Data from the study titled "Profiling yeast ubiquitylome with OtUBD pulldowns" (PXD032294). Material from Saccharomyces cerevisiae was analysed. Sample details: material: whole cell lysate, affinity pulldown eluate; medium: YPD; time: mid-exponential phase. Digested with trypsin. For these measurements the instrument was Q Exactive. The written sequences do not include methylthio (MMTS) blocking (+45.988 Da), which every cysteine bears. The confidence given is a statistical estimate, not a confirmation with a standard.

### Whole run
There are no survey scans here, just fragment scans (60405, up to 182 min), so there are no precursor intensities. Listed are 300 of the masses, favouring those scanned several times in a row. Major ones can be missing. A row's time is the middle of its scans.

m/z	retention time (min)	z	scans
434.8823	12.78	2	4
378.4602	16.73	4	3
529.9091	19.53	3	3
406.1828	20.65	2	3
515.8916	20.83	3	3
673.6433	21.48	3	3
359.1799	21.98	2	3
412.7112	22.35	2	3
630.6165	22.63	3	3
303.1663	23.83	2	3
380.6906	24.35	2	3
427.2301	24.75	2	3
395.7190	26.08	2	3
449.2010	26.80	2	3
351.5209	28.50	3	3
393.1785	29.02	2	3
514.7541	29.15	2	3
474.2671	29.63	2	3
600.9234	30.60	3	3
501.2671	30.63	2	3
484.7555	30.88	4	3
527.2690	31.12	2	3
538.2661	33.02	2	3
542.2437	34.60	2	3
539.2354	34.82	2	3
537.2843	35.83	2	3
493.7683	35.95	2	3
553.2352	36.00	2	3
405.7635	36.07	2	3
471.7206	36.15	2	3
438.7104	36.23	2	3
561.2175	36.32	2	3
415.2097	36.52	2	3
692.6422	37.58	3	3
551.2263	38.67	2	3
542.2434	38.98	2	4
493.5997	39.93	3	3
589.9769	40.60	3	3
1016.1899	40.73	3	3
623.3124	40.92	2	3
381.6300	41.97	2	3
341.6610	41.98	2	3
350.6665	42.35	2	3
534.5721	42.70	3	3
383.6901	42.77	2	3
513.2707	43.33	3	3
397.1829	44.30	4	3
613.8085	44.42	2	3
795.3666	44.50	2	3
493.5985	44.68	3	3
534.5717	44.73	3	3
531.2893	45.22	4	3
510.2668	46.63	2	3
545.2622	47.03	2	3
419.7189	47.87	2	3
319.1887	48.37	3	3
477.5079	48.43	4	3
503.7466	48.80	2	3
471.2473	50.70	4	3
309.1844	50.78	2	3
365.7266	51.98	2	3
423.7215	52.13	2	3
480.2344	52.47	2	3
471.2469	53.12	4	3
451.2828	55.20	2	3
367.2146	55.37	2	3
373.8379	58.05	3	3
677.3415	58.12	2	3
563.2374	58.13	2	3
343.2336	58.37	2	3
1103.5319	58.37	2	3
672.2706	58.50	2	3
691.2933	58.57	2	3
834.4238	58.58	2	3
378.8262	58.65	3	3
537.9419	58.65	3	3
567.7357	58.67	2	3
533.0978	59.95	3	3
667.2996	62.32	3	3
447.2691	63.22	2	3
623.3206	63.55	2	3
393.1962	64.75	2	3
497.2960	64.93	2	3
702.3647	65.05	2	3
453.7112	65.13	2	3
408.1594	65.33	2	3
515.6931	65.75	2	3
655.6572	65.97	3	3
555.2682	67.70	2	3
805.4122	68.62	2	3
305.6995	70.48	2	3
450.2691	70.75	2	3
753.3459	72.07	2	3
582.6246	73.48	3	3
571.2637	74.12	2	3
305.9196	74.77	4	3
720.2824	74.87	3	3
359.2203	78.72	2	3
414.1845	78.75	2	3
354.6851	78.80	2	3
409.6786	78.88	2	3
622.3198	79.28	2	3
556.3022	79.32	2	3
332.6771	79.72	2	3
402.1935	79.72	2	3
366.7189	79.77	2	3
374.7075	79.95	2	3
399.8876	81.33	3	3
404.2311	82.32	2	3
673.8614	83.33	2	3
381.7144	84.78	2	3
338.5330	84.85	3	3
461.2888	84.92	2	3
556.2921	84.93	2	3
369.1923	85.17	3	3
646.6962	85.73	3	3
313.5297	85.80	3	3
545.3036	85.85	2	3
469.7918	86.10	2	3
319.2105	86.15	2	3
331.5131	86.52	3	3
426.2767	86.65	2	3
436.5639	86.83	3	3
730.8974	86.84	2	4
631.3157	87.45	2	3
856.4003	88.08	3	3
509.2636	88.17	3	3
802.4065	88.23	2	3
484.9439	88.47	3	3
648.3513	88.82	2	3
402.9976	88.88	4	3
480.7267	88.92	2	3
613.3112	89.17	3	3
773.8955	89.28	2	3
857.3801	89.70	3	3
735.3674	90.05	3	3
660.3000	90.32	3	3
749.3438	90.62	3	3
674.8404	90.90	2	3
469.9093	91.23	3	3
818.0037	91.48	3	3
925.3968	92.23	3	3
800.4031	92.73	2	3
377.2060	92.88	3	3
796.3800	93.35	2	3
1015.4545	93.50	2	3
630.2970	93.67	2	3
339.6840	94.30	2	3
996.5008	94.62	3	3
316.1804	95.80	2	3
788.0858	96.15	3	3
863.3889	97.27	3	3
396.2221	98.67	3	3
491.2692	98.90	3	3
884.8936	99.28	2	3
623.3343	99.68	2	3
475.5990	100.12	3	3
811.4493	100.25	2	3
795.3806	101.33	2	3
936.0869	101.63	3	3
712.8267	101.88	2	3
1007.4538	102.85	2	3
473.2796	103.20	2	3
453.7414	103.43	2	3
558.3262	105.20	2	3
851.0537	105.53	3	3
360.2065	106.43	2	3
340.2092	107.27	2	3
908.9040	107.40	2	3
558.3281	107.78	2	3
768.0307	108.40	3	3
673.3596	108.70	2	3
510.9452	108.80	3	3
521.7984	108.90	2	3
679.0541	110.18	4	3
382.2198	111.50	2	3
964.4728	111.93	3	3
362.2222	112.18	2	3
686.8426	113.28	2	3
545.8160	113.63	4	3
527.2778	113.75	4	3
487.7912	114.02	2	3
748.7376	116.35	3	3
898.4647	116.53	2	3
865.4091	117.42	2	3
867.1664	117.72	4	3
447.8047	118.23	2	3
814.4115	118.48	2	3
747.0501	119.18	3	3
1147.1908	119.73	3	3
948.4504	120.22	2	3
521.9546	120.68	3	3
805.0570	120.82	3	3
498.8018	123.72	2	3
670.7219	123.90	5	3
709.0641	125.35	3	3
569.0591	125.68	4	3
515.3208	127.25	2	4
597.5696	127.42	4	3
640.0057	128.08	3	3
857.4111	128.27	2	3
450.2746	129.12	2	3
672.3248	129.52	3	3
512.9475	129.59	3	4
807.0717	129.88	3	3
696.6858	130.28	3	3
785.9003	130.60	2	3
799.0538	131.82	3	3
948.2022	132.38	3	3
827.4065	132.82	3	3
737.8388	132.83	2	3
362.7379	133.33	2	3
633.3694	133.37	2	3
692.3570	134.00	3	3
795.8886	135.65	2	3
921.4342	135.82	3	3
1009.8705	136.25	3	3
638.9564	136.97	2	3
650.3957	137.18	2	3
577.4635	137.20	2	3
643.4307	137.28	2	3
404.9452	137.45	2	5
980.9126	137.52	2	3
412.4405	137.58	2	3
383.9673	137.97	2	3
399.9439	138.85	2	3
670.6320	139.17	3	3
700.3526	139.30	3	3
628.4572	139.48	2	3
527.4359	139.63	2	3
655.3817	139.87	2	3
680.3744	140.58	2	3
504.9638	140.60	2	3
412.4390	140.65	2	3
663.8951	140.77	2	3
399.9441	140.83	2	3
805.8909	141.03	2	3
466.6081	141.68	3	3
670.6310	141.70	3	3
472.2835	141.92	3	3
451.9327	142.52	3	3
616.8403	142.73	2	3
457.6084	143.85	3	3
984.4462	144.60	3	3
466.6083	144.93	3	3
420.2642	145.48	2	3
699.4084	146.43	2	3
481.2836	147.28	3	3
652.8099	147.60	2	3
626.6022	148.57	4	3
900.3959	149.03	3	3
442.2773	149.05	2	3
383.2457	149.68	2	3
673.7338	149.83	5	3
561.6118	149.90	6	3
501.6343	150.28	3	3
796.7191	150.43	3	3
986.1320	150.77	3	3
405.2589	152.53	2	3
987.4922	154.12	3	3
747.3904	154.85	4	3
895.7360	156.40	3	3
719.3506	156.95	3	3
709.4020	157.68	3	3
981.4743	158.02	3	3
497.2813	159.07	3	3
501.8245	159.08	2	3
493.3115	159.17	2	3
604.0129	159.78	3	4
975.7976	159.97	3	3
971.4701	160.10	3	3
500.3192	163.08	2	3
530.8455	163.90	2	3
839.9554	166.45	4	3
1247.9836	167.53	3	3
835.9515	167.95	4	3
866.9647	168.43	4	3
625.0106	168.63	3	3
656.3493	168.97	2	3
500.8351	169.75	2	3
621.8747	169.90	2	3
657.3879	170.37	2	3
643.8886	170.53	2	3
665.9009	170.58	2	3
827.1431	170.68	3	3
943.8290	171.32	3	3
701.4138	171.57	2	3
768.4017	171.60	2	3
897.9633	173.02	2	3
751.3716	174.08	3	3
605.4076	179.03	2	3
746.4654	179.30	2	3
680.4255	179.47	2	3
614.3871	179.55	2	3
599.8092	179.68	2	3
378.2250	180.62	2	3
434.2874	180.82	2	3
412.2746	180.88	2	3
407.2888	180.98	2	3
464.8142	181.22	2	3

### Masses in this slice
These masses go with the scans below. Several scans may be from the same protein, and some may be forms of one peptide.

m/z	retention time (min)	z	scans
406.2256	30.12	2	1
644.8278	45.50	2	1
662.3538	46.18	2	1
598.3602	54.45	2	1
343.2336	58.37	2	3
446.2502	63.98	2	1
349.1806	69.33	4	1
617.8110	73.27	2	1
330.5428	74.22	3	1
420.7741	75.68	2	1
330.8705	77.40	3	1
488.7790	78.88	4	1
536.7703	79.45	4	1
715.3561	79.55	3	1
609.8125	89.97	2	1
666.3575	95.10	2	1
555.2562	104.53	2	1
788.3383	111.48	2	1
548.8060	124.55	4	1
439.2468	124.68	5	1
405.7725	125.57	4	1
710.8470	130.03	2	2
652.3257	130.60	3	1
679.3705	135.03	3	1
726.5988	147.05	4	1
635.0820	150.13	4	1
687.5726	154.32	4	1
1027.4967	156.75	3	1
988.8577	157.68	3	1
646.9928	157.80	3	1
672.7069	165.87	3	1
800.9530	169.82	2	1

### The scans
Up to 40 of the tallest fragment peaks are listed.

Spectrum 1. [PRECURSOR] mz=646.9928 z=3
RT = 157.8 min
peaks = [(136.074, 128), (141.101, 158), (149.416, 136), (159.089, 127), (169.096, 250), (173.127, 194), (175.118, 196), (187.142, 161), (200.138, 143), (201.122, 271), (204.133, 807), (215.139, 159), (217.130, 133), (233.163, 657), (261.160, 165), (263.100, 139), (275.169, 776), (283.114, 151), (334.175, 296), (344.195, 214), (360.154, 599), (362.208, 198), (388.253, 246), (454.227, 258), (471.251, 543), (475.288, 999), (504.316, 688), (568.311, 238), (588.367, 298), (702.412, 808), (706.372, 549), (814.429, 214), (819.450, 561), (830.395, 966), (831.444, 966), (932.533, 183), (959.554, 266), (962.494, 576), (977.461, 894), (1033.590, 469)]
Possible peptides: {"KVENPFDFMENISLAGK": "secure, 99%"}
Fragment matches: 204.133 y2, 275.169 y3, 388.253 y4, 475.288 y5, 588.367 y6, 702.412 y7, 831.444 y8, 962.494 y9, 471.251 b4, 568.311 b5, 830.395 b7, 977.461 b8, 814.429 y8-NH3, 454.227 b4-NH3, 173.127 int. IS-CO, 201.122 int. IS, 263.100 int. FD, 360.154 int. PFD

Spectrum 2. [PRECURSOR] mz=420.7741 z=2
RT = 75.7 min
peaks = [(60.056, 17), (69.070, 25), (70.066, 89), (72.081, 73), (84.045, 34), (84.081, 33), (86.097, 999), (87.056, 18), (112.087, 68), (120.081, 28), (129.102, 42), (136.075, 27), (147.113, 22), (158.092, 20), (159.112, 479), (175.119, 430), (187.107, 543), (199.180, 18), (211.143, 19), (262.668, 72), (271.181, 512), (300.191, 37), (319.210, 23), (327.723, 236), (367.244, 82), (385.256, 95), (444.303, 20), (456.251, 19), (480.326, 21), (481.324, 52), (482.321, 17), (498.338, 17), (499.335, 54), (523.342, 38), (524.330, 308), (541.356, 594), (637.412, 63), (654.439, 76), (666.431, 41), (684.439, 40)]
Possible peptides: {"SVIPIRR": "probable, 85%", "another sequence or form": "outside chance, 15%"}
Fragment matches: 175.119 y1, 444.303 y3, 541.356 y4, 271.181 y4++, 654.439 y5, 327.723 y5++, 187.107 b2, 300.191 b3, 666.431 b6, 158.092 y1-NH3, 523.342 y4-H2O, 524.330 y4-NH3, 262.668 y4-NH3++, 637.412 y5-NH3, 319.210 y5-NH3++, 159.112 a2, 211.143 int. IP, 367.244 int. PIR, 480.326 int. IPIR, 70.066 P immonium, 72.081 V immonium, 86.097 L/I immonium, 112.087 R-NH3 immonium

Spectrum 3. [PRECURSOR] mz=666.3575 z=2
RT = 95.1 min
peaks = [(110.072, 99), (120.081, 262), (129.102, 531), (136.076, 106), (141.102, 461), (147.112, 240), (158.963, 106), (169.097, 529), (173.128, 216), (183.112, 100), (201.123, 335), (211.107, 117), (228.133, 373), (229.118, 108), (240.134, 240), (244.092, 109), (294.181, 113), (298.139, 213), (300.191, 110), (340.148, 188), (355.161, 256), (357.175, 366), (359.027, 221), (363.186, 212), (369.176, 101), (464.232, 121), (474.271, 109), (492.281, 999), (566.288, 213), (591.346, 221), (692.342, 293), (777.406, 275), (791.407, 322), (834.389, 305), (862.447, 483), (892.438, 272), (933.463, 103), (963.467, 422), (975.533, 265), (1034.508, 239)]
Possible peptides: {"INELAVDITSEK": "secure, 99%"}
Fragment matches: 147.112 y1, 363.186 y3, 464.232 y4, 692.342 y6, 791.407 y7, 862.447 y8, 975.533 y9, 228.133 b2, 357.175 b3, 129.102 y1-H2O, 211.107 b2-NH3, 340.148 b3-NH3

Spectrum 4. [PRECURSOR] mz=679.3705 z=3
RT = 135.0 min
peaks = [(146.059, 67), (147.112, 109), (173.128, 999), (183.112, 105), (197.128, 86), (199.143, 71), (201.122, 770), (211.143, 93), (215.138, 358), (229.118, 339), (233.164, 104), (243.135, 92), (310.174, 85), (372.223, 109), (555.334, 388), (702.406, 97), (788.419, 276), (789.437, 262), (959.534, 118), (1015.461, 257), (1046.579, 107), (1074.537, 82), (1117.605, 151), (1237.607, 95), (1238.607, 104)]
Possible peptides: {"TVLFPIKYHEIWQAYK": "probable, 90%"}
Fragment matches: 147.112 y1, 310.174 y2, 1074.537 y8, 1237.607 y9, 788.419 y12++, 201.122 b2, 183.112 b2-H2O, 173.128 a2, 211.143 int. PI, 215.138 int. EI-CO, 243.135 int. EI, 1238.607 y9 M+1

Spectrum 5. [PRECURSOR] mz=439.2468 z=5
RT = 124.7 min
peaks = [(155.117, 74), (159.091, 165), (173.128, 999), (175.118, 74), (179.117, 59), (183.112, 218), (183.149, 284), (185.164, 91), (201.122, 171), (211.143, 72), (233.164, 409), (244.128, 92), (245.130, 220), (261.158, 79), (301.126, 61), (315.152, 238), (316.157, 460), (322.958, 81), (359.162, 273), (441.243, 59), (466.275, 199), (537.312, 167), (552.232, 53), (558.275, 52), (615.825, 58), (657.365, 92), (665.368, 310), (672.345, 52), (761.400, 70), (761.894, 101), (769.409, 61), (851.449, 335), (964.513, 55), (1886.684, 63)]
Possible peptides: {"TVLFPIKYHEIWQAYKR": "secure, 99%"}
Fragment matches: 175.118 y1, 466.275 y3, 537.312 y4, 665.368 y5, 851.449 y6, 615.825 y9++, 761.400 y11++, 201.122 b2, 183.112 b2-H2O, 173.128 a2, 183.149 int. PI-CO, 211.143 int. PI, 233.164 int. LF-CO, 245.130 int. FP, 261.158 int. LF, 301.126 int. YH, 159.091 W immonium

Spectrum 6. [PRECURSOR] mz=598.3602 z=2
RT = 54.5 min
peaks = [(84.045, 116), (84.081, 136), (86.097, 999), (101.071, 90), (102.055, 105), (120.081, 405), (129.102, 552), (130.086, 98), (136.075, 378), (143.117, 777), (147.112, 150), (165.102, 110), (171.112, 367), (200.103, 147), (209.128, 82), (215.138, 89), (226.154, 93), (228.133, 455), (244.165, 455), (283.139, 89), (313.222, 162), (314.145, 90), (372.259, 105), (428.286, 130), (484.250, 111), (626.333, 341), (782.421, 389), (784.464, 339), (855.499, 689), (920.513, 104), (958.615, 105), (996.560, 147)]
Possible peptides: {"GLGIAGQQVKPK": "secure, 99%"}
Fragment matches: 147.112 y1, 244.165 y2, 372.259 y3, 784.464 y7, 855.499 y8, 171.112 b2, 228.133 b3, 129.102 y1-H2O, 130.086 y1-NH3, 226.154 y2-H2O, 143.117 a2, 314.145 int. GQQ, 84.045 Q-NH3 immonium, 84.081 K-NH3 immonium, 86.097 L/I immonium, 101.071 Q immonium

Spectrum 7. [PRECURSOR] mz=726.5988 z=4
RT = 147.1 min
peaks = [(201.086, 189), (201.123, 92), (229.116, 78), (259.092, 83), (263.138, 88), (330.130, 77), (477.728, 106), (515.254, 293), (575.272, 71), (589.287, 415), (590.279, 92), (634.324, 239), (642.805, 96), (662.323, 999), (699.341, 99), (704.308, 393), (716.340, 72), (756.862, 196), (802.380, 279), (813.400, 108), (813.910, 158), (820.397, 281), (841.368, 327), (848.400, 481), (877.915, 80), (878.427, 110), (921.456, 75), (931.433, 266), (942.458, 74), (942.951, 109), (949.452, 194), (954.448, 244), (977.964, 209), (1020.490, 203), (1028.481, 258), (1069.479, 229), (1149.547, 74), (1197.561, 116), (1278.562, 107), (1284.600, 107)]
Possible peptides: {"RAEASFWTAEEIDLSKDIHDWNNR": "secure, 99%"}
Fragment matches: 589.287 y4, 704.308 y5, 841.368 y6, 954.448 y7, 477.728 y7++, 1069.479 y8, 1197.561 y9, 1284.600 y10, 642.805 y10++, 699.341 y11++, 756.862 y12++, 813.400 y13++, 877.915 y14++, 942.458 y15++, 977.964 y16++, 1028.481 y17++, 515.254 b5, 662.323 b6, 848.400 b7, 949.452 b8, 1020.490 b9, 575.272 b10++, 1278.562 b11, 590.279 y9-H2O++, 931.433 b8-H2O, 634.324 a6, 921.456 a8, 201.086 int. AE, 201.123 int. LS, 229.116 int. ID, 259.092 int. EE, 330.130 int. AEE

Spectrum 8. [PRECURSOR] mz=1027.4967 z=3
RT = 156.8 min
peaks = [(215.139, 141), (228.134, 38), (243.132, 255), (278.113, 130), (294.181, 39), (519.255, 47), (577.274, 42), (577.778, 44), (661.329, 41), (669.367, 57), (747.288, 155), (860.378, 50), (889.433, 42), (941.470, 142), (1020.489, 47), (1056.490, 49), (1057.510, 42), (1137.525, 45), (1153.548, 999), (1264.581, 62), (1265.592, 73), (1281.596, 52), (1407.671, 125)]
Possible peptides: {"ELVSGSSTQFTGNVYNLQPDGNTFDIFK selected as M+2": "probable, 90%"}
Fragment matches: 294.181 y2, 669.367 y5, 941.470 y8, 1056.490 y9, 1153.548 y10, 577.274 y10++, 1281.596 y11, 243.132 b2, 889.433 b9, 1137.525 b11, 1407.671 b14, 1264.581 y11-NH3, 215.139 a2, 228.134 int. NL, 278.113 int. YN, 519.255 int. YNLQ, 577.778 y10++ M+1, 1265.592 y11-NH3 M+1

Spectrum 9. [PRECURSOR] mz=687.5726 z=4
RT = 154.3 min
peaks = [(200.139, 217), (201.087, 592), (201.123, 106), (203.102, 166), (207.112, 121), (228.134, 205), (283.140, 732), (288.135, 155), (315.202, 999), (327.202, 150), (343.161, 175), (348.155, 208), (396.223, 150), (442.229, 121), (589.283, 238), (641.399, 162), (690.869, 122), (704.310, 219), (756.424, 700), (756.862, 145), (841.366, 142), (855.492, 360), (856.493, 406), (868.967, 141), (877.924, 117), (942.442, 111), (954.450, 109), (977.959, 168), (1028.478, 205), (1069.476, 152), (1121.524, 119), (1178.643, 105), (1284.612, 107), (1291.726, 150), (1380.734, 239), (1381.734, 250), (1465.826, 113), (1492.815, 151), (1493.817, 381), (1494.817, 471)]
Compared with scan 7, this peptide measures about 156.10 Da lighter. Recurring here: scan 7's y7, y8, y10, y12++, y14++, y15++, y16++ and y17++.
Possible peptides: {"AEASFWTAEEIDLSKDIHDWNNR": "secure, 99%"}
Fragment matches: 589.283 y4, 704.310 y5, 841.366 y6, 954.450 y7, 1069.476 y8, 1284.612 y10, 756.862 y12++, 877.924 y14++, 942.442 y15++, 977.959 y16++, 1028.478 y17++, 1121.524 y18++, 201.087 b2

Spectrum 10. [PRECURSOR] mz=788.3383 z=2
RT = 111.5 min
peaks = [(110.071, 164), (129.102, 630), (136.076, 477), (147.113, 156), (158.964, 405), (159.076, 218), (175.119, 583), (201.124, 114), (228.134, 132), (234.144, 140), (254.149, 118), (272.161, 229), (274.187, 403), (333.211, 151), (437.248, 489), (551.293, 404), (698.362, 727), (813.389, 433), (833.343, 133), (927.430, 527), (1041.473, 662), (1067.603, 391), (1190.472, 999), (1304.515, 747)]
Possible peptides: {"TGLNCNNDFNYVR": "secure, 99%"}
Fragment matches: 175.119 y1, 274.187 y2, 437.248 y3, 551.293 y4, 698.362 y5, 813.389 y6, 927.430 y7, 1041.473 y8, 1190.472 y9, 1304.515 y10, 159.076 b2, 272.161 b3, 254.149 b3-H2O, 228.134 int. LN, 136.076 Y immonium

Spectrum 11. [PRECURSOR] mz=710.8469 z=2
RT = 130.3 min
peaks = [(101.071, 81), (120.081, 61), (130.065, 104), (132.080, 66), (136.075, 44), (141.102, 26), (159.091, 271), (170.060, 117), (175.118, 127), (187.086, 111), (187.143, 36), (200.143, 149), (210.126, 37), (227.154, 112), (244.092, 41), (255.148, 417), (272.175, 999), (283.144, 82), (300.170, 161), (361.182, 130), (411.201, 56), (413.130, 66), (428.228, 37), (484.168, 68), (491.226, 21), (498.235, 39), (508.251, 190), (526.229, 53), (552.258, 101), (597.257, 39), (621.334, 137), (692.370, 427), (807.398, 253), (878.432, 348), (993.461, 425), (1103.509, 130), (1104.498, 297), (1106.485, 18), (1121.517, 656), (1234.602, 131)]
Possible peptides: {"WIQDADALFGER": "secure, 99%"}
Fragment matches: 175.118 y1, 361.182 y3, 508.251 y4, 621.334 y5, 692.370 y6, 807.398 y7, 878.432 y8, 993.461 y9, 1121.517 y10, 1234.602 y11, 300.170 b2, 428.228 b3, 491.226 y4-NH3, 1103.509 y10-H2O, 1104.498 y10-NH3, 552.258 y10-H2O++, 411.201 b3-NH3, 526.229 b4-NH3, 272.175 a2, 244.092 int. QD, 101.071 Q immonium, 120.081 F immonium, 159.091 W immonium

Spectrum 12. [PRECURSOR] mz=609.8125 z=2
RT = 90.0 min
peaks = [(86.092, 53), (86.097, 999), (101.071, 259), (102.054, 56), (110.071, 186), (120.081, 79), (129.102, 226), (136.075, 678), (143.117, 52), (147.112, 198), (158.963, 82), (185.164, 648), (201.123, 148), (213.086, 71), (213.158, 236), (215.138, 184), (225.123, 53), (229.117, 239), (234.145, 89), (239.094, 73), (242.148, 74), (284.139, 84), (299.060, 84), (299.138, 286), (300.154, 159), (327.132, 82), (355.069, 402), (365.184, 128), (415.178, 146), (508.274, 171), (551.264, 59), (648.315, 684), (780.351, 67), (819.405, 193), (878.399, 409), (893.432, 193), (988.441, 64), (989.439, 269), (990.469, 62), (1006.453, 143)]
Possible peptides: {"VLQTEPWMSK": "secure, 99%"}
Fragment matches: 147.112 y1, 234.145 y2, 365.184 y3, 551.264 y4, 648.315 y5, 878.399 y7, 1006.453 y8, 213.158 b2, 129.102 y1-H2O, 988.441 y8-H2O, 989.439 y8-NH3, 185.164 a2, 242.148 int. LQ, 284.139 int. PW, 415.178 int. PWM, 86.097 L/I immonium, 101.071 Q immonium, 102.054 E immonium

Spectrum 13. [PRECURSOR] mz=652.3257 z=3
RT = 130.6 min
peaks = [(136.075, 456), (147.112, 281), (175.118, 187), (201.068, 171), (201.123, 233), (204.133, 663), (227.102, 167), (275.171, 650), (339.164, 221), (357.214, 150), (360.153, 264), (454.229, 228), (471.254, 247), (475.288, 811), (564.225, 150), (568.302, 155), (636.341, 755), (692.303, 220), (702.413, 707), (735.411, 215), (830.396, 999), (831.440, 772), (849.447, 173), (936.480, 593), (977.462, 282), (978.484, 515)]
Relative to scan 1, the neutral mass is about 16.00 Da heavier. Shared peaks include that scan's b5, b7, b8, y2, y3, y5, y7 and y8. Shifted by that mass: that scan's y9 to 978.484.
Possible peptides: {"KVENPFDFM(ox)ENISLAGK": "secure, 99%"}
Fragment matches: 147.112 y1, 204.133 y2, 275.171 y3, 475.288 y5, 702.413 y7, 831.440 y8, 978.484 y9, 357.214 b3, 471.254 b4, 568.302 b5, 830.396 b7, 977.462 b8, 454.229 b4-NH3, 201.123 int. IS, 360.153 int. PFD

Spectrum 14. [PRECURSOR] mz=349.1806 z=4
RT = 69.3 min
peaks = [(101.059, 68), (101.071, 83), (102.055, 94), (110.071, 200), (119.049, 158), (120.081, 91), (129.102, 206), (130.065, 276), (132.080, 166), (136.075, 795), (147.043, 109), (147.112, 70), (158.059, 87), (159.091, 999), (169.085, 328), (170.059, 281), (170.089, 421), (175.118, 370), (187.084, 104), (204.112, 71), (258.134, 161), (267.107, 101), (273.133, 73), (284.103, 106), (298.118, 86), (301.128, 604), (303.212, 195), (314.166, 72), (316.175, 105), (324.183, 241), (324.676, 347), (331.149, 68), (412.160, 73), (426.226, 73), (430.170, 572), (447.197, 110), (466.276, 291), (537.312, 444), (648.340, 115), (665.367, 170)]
Relative to scan 5, the neutral mass is about 798.50 Da lighter. Shared peaks include that scan's y1, y3, y4 and y5.
Possible peptides: {"YHEIWQAYKR": "secure, 99%"}
Fragment matches: 175.118 y1, 303.212 y2, 466.276 y3, 537.312 y4, 665.367 y5, 426.226 y6++, 301.128 b2, 430.170 b3, 648.340 y5-NH3, 324.676 y5-NH3++, 412.160 b3-H2O, 273.133 a2, 267.107 int. HE, 101.071 Q immonium, 102.055 E immonium, 110.071 H immonium, 136.075 Y immonium, 159.091 W immonium

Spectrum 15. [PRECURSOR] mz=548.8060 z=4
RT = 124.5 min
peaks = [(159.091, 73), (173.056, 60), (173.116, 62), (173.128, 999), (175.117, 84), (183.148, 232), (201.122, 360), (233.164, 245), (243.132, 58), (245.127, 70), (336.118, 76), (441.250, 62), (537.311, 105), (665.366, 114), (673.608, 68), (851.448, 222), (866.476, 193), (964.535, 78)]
The same neutral mass as scan 5, at another charge and at about the same time. The peaks in common include that scan's b2, y1, y4, y5 and y6.
Possible peptides: {"TVLFPIKYHEIWQAYKR": "probable, 90%"}
Fragment matches: 175.117 y1, 537.311 y4, 665.366 y5, 851.448 y6, 964.535 y7, 866.476 y13++, 201.122 b2, 173.128 a2, 243.132 int. EI, 245.127 int. FP, 159.091 W immonium

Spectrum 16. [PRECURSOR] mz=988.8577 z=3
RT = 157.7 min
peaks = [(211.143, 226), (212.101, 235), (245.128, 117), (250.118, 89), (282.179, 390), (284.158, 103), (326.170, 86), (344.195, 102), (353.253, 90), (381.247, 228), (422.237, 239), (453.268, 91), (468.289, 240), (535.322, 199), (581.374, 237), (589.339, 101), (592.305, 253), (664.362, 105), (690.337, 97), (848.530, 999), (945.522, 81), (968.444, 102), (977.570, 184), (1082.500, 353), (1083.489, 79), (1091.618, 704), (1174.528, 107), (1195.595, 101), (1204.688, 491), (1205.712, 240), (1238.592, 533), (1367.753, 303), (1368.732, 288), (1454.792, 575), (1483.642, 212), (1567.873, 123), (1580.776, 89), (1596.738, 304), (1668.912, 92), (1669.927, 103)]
Possible peptides: {"NPPILESTDDLTTLSYLNEPAVLHAIK": "secure, 99%"}
Fragment matches: 468.289 y4, 581.374 y5, 848.530 y8, 977.570 y9, 1091.618 y10, 1204.688 y11, 1367.753 y12, 1454.792 y13, 1567.873 y14, 1668.912 y15, 212.101 b2, 422.237 b4, 535.322 b5, 664.362 b6, 1082.500 b10, 1580.776 b15-NH3, 211.143 int. PI, 381.247 int. PAVL, 453.268 int. PILE, 589.339 int. PAVLHA, 1669.927 y15 M+1

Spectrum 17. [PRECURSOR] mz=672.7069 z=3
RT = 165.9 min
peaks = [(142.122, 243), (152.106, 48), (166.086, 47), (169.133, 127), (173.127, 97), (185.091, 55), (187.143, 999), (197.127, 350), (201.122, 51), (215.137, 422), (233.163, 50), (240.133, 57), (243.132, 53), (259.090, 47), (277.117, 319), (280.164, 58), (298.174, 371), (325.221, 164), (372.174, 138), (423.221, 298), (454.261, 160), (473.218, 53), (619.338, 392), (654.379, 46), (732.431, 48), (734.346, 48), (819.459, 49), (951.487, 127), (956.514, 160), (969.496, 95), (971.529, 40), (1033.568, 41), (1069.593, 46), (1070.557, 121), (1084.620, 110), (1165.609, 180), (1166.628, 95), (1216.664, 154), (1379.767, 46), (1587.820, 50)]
Possible peptides: {"ITTIEEIFLHSLPVKEF": "secure, 99%"}
Fragment matches: 166.086 y1, 423.221 y3, 619.338 y5, 732.431 y6, 819.459 y7, 956.514 y8, 1069.593 y9, 1216.664 y10, 1587.820 y13, 215.137 b2, 277.117 y2-H2O, 197.127 b2-H2O, 298.174 b3-H2O, 1379.767 b12-H2O, 187.143 a2, 173.127 int. SL-CO, 201.122 int. SL, 243.132 int. IE, 259.090 int. EE, 325.221 int. PVK, 372.174 int. IEE, 454.261 int. PVKE, 473.218 int. TIEE

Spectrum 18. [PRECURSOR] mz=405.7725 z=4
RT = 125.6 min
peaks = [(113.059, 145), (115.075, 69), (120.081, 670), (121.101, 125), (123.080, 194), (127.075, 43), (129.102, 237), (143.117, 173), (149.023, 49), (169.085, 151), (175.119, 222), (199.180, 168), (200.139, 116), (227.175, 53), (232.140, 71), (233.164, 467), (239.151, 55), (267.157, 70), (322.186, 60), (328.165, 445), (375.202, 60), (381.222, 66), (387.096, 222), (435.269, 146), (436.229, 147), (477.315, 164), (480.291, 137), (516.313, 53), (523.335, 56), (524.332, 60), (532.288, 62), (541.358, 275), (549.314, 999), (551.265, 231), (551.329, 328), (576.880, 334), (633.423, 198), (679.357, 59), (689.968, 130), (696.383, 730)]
Possible peptides: {"AGIIIAKLSVIPIRR": "probable, 90%"}
Fragment matches: 175.119 y1, 541.358 y4, 477.315 y8++, 576.880 y10++, 633.423 y11++, 689.968 y12++, 524.332 y4-NH3

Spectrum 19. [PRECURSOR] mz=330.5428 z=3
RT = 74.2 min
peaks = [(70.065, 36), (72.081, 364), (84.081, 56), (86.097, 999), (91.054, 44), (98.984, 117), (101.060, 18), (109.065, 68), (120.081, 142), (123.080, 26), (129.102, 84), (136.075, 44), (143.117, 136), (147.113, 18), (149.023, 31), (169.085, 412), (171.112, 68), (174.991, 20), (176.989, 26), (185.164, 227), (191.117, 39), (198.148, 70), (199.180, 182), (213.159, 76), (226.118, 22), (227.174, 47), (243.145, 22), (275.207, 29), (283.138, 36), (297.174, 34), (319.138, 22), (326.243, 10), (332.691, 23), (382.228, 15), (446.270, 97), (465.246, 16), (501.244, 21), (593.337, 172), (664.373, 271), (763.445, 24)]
Possible peptides: {"LLVAFGNKK": "secure, 99%"}
Fragment matches: 147.113 y1, 275.207 y2, 446.270 y4, 593.337 y5, 297.174 y5++, 664.373 y6, 332.691 y6++, 763.445 y7, 382.228 y7++, 227.174 b2, 326.243 b3, 129.102 y1-H2O, 199.180 a2, 143.117 int. VA-CO, 171.112 int. VA, 185.164 int. LV-CO, 213.159 int. LV, 243.145 int. NK, 319.138 int. FGN, 72.081 V immonium, 84.081 K-NH3 immonium, 86.097 L/I immonium, 120.081 F immonium

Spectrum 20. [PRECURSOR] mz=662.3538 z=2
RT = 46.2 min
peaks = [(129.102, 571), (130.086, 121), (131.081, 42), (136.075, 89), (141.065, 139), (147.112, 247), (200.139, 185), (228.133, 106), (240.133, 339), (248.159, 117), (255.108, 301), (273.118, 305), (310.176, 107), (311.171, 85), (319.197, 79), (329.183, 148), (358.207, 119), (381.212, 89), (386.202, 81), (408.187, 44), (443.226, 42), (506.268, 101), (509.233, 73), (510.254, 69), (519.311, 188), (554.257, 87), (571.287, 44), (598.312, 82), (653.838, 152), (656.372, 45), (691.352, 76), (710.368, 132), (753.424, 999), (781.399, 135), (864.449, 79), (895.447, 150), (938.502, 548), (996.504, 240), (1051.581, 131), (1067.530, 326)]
Possible peptides: {"GTNLGQPHSLATK": "secure, 99%"}
Fragment matches: 147.112 y1, 248.159 y2, 319.197 y3, 519.311 y5, 656.372 y6, 753.424 y7, 938.502 y9, 1051.581 y10, 273.118 b3, 386.202 b4, 443.226 b5, 571.287 b6, 129.102 y1-H2O, 130.086 y1-NH3, 864.449 y8-NH3, 141.065 b2-H2O, 255.108 b3-H2O, 554.257 b6-NH3, 131.081 a2, 358.207 a4, 653.838 p-NH3++, 200.139 int. NL-CO, 228.133 int. NL, 311.171 int. TNL-H2O, 329.183 int. TNL, 506.268 int. PHSLA

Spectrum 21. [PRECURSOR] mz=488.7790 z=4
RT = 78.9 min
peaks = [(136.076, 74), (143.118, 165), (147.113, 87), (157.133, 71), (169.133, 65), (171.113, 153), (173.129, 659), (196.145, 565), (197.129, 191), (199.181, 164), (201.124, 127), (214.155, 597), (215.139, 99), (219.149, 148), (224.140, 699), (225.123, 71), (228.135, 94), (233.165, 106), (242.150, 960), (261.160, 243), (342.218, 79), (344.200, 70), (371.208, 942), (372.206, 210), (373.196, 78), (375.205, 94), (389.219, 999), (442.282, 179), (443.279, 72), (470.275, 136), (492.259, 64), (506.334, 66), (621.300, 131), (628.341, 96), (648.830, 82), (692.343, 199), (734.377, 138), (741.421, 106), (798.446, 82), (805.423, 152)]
Possible peptides: {"SILLTKPDGTQSNLHSIK": "uncertain, 60%", "another sequence or form": "uncertain, 40%"}
Fragment matches: 147.113 y1, 798.446 y7, 648.830 y12++, 201.124 b2, 173.129 a2

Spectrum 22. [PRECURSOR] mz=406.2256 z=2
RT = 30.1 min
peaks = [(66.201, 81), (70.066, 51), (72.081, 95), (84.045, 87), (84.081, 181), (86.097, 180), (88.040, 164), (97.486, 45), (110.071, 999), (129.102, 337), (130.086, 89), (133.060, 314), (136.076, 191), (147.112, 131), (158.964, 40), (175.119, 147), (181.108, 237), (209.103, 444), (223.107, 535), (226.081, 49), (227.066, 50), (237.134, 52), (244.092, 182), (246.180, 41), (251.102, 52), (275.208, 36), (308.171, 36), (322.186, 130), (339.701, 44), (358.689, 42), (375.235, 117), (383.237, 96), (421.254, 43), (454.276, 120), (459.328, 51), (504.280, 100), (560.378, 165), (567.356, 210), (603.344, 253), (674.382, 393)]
Possible peptides: {"HAVESLR": "secure, 99%"}
Fragment matches: 175.119 y1, 375.235 y3, 504.280 y4, 603.344 y5, 674.382 y6, 209.103 b2, 308.171 b3, 181.108 a2, 72.081 V immonium, 84.045 E-H2O immonium, 86.097 L/I immonium, 110.071 H immonium

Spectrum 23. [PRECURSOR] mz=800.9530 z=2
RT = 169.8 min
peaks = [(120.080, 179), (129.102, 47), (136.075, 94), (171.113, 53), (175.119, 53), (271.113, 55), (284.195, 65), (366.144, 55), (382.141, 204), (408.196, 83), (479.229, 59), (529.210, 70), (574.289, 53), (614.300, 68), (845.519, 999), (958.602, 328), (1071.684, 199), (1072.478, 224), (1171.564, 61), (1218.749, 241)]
Possible peptides: no reliable match

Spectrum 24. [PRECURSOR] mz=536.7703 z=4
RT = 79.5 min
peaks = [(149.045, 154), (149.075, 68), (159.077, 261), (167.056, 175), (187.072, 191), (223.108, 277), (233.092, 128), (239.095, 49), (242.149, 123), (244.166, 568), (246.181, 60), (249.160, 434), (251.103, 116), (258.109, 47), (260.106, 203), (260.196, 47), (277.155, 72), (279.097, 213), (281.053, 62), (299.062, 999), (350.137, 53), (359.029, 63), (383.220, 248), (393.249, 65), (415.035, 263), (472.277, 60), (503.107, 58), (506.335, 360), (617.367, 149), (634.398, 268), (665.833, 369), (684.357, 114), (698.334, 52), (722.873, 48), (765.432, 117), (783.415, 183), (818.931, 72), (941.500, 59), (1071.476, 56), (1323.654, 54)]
Possible peptides: {"ASYDAASSSLLHKEPDEVPK": "probable, 90%"}
Fragment matches: 244.166 y2, 472.277 y4, 684.357 y6, 941.500 y8, 783.415 y14++, 818.931 y15++, 159.077 b2

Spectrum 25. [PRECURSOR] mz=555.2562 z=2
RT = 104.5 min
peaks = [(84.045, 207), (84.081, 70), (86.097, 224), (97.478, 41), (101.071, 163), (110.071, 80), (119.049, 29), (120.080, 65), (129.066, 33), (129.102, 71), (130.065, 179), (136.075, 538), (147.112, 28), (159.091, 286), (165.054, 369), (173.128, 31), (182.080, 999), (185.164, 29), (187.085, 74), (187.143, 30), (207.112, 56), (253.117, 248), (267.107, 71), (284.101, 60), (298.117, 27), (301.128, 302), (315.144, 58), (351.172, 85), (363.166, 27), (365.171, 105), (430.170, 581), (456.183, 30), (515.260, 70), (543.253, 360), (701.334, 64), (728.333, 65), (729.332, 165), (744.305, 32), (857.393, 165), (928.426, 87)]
Relative to scan 14, the neutral mass is about 284.20 Da lighter. Recurring here: scan 14's b2 and b3. Shifted by that mass: that scan's y3 to 182.080 (y1 here), y4 to 253.117 (y2 here).
Possible peptides: {"YHEIWQAY": "secure, 99%"}
Fragment matches: 182.080 y1, 253.117 y2, 301.128 b2, 430.170 b3, 543.253 b4, 729.332 b5, 365.171 b5++, 857.393 b6, 928.426 b7, 363.166 y3-H2O, 515.260 a4, 701.334 a5, 267.107 int. HE, 315.144 int. WQ, 84.045 E-H2O immonium, 86.097 L/I immonium, 101.071 Q immonium, 110.071 H immonium, 136.075 Y immonium, 159.091 W immonium

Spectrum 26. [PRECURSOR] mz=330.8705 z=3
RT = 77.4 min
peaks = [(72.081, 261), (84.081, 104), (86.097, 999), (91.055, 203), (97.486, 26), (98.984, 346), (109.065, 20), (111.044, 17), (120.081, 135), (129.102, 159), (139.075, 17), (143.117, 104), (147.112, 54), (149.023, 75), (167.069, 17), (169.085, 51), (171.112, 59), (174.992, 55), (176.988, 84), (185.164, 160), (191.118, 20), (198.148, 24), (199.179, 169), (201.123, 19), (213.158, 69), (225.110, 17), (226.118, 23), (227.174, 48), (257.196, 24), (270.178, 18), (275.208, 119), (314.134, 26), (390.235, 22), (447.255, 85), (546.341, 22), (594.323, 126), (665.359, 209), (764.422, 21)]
Relative to scan 19, the neutral mass is about 0.98 Da heavier. Shared peaks include that scan's b2, y1 and y2. Moved by the same mass: scan 19's y4 to 447.255, y5 to 594.323, y6 to 665.359, y7 to 764.422.
Possible peptides: {"LLVAFGN(deam)KK": "secure, 99%"}
Fragment matches: 147.112 y1, 275.208 y2, 390.235 y3, 447.255 y4, 594.323 y5, 665.359 y6, 764.422 y7, 227.174 b2, 129.102 y1-H2O, 257.196 y2-H2O, 199.179 a2, 143.117 int. VA-CO, 171.112 int. VA, 185.164 int. LV-CO, 213.158 int. LV, 72.081 V immonium, 84.081 K-NH3 immonium, 86.097 L/I immonium, 120.081 F immonium

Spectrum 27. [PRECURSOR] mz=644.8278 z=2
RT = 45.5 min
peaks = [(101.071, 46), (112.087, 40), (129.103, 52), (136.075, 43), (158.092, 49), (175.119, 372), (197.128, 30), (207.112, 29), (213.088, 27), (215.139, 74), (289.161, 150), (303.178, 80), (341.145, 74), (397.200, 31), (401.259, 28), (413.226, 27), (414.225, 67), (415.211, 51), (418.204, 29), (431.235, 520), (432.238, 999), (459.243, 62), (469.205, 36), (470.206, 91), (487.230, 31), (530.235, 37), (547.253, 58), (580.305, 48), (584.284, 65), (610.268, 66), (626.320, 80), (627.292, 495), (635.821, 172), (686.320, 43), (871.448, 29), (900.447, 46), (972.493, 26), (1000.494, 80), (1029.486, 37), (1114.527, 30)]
Possible peptides: {"ELETLREENR": "secure, 99%"}
Fragment matches: 175.119 y1, 289.161 y2, 418.204 y3, 459.243 y7++, 580.305 y9++, 871.448 b7, 1000.494 b8, 1114.527 b9, 158.092 y1-NH3, 686.320 y5-NH3, 900.447 y7-NH3, 1029.486 y8-NH3, 215.139 a2, 972.493 a8, 635.821 p-H2O++, 112.087 R-NH3 immonium

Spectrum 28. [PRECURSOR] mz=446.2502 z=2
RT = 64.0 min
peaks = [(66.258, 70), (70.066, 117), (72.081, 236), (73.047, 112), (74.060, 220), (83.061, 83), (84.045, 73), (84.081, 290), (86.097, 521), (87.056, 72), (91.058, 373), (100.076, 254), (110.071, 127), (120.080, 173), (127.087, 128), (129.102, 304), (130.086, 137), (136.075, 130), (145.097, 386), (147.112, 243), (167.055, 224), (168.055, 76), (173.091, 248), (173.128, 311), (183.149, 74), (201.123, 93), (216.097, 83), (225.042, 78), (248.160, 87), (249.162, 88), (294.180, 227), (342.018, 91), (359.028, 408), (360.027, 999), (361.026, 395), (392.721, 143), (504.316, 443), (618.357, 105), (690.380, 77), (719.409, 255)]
Possible peptides: {"ATTNPIFK": "secure, 99%"}
Fragment matches: 147.112 y1, 294.180 y2, 504.316 y4, 618.357 y5, 719.409 y6, 173.091 b2, 129.102 y1-H2O, 130.086 y1-NH3, 145.097 a2, 70.066 P immonium, 74.060 T immonium, 84.081 K-NH3 immonium, 86.097 L/I immonium, 87.056 N immonium, 120.080 F immonium

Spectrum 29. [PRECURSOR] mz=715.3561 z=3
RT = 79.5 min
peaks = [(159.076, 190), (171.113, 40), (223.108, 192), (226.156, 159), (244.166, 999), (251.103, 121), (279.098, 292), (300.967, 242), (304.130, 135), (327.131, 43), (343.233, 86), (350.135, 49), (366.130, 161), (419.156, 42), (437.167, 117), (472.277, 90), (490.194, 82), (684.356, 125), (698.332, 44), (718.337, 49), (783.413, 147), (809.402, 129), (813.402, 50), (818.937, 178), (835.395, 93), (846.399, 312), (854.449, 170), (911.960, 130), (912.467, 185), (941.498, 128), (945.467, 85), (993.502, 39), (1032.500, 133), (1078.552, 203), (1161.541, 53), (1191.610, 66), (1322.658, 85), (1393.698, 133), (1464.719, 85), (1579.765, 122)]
The same neutral mass as scan 24, at another charge and at about the same time. Shared peaks include scan 24's b2, y2, y4, y6, y8, y14++ and y15++.
Possible peptides: {"ASYDAASSSLLHKEPDEVPK": "secure, 99%"}
Fragment matches: 244.166 y2, 343.233 y3, 472.277 y4, 684.356 y6, 813.402 y7, 941.498 y8, 1078.552 y9, 783.413 y14++, 818.937 y15++, 854.449 y16++, 911.960 y17++, 993.502 y18++, 159.076 b2, 437.167 b4, 226.156 y2-H2O, 304.130 b3-H2O, 419.156 b4-H2O, 490.194 b5-H2O, 223.108 int. SY-CO, 251.103 int. SY, 279.098 int. YD, 350.135 int. YDA, 366.130 int. SYD, 912.467 y17++ M+1

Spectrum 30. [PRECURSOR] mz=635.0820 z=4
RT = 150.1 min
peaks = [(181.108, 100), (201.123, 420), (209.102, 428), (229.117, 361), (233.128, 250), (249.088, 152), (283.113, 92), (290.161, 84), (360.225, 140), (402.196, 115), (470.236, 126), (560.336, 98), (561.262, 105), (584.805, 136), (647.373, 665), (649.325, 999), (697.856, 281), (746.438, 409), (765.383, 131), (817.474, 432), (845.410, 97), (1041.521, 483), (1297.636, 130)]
Possible peptides: {"HAVESLRDFLEPYYAVSTVNVK": "probable, 90%"}
Fragment matches: 360.225 y3, 560.336 y5, 647.373 y6, 746.438 y7, 817.474 y8, 209.102 b2, 584.805 b10++, 1297.636 b11, 649.325 b11++, 697.856 b12++, 290.161 b3-H2O, 181.108 a2, 201.123 int. SL, 229.117 int. VE, 402.196 int. STVN

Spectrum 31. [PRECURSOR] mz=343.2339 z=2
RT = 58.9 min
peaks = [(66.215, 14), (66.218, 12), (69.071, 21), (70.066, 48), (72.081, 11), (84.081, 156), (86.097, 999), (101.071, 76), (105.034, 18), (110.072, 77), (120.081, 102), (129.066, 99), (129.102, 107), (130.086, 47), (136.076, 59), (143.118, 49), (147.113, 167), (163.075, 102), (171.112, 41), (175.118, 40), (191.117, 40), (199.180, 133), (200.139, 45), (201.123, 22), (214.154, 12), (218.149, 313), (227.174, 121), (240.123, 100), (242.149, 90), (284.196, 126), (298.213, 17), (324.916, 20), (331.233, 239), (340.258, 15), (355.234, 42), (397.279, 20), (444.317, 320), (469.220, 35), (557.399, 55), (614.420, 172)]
Possible peptides: {"AGIIIAK": "secure, 99%"}
Fragment matches: 147.113 y1, 218.149 y2, 331.233 y3, 444.317 y4, 557.399 y5, 614.420 y6, 129.066 b2, 242.149 b3, 355.234 b4, 129.102 y1-H2O, 130.086 y1-NH3, 200.139 y2-H2O, 201.123 y2-NH3, 101.071 a2, 214.154 a3, 143.118 int. GI-CO, 171.112 int. GI, 199.180 int. II-CO, 227.174 int. II, 284.196 int. GII, 298.213 int. IIA, 340.258 int. III, 397.279 int. GIII, 84.081 K-NH3 immonium, 86.097 L/I immonium

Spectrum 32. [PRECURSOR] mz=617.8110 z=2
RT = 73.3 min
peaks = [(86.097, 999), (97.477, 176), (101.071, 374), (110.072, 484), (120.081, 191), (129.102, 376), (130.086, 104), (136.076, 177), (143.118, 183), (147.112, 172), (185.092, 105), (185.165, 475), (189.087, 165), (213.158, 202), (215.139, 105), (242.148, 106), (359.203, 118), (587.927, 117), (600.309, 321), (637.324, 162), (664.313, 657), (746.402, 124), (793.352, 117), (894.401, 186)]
Compared with scan 12, the neutral mass is about 16.00 Da heavier. Shared peaks include scan 12's b2 and y1. Moved by the same mass: that scan's y5 to 664.313, y7 to 894.401.
Possible peptides: {"VLQTEPWM(ox)SK": "secure, 99%"}
Fragment matches: 147.112 y1, 664.313 y5, 793.352 y6, 894.401 y7, 213.158 b2, 129.102 y1-H2O, 130.086 y1-NH3, 600.309 y5-CH4SO, 185.165 a2, 242.148 int. LQ, 86.097 L/I immonium, 101.071 Q immonium

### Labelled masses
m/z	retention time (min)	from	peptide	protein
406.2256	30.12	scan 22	HAVESLR	BPL1
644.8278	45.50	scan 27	ELETLREENR	RNR2
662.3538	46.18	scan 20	GTNLGQPHSLATK	RPS2
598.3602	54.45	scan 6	GLGIAGQQVKPK	MYO4
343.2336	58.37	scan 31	AGIIIAK	RPS2
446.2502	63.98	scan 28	ATTNPIFK	MYO4
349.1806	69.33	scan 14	YHEIWQAYKR	RNR2
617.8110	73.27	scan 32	VLQTEPWM(ox)SK	BPL1
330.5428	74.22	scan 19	LLVAFGNKK	RNR2
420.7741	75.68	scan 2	SVIPIRR	RPS2
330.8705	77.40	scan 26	LLVAFGN(deam)KK	RNR2
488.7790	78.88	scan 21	SILLTKPDGTQSNLHSIK (uncertain)	IMP2', if the peptide is right
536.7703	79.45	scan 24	ASYDAASSSLLHKEPDEVPK	BPL1
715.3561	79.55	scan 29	ASYDAASSSLLHKEPDEVPK	BPL1
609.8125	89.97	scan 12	VLQTEPWMSK	BPL1
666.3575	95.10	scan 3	INELAVDITSEK	CCT7
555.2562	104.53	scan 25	YHEIWQAY	RNR2
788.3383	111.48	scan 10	TGLNCNNDFNYVR	BPL1
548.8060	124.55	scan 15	TVLFPIKYHEIWQAYKR	RNR2
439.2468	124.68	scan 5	TVLFPIKYHEIWQAYKR	RNR2
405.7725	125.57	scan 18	AGIIIAKLSVIPIRR	RPS2
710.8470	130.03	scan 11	WIQDADALFGER	RNR2
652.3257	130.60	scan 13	KVENPFDFM(ox)ENISLAGK	RNR2
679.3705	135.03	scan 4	TVLFPIKYHEIWQAYK	RNR2
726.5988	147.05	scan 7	RAEASFWTAEEIDLSKDIHDWNNR	RNR2
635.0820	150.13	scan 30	HAVESLRDFLEPYYAVSTVNVK	BPL1
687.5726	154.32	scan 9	AEASFWTAEEIDLSKDIHDWNNR	RNR2
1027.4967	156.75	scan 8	ELVSGSSTQFTGNVYNLQPDGNTFDIFK selected as M+2	BPL1
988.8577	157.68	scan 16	NPPILESTDDLTTLSYLNEPAVLHAIK	MYO4
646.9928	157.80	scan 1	KVENPFDFMENISLAGK	RNR2
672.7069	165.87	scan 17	ITTIEEIFLHSLPVKEF	RPS2
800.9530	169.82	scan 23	unassigned	-

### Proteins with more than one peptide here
- Scans 1, 4, 5, 7, 9, 11, 13, 14, 15, 19, 25, 26 and 27: 10 peptides of Ribonucleoside-diphosphate reductase small chain 1 (RNR2, P09938). These scans cover residues 29-38, 86-125, 220-231, 338-346 and 349-365 of its 399 residues.
- Scans 2, 17, 18, 20 and 31: 5 peptides of Small ribosomal subunit protein uS5 (RPS2, P25443). These scans cover residues 50-66, 127-141 and 145-157 of its 254 residues.
- Scans 6, 16 and 28: 3 peptides of Myosin-4 (MYO4, P32492). These scans cover residues 66-92, 596-603 and 1079-1090 of its 1471 residues.
- Scans 8, 10, 12, 22, 24, 29, 30 and 32: 6 peptides of Biotin--protein ligase (BPL1, P48445). These scans cover residues 18-49, 257-269, 326-345 and 654-681 of its 690 residues.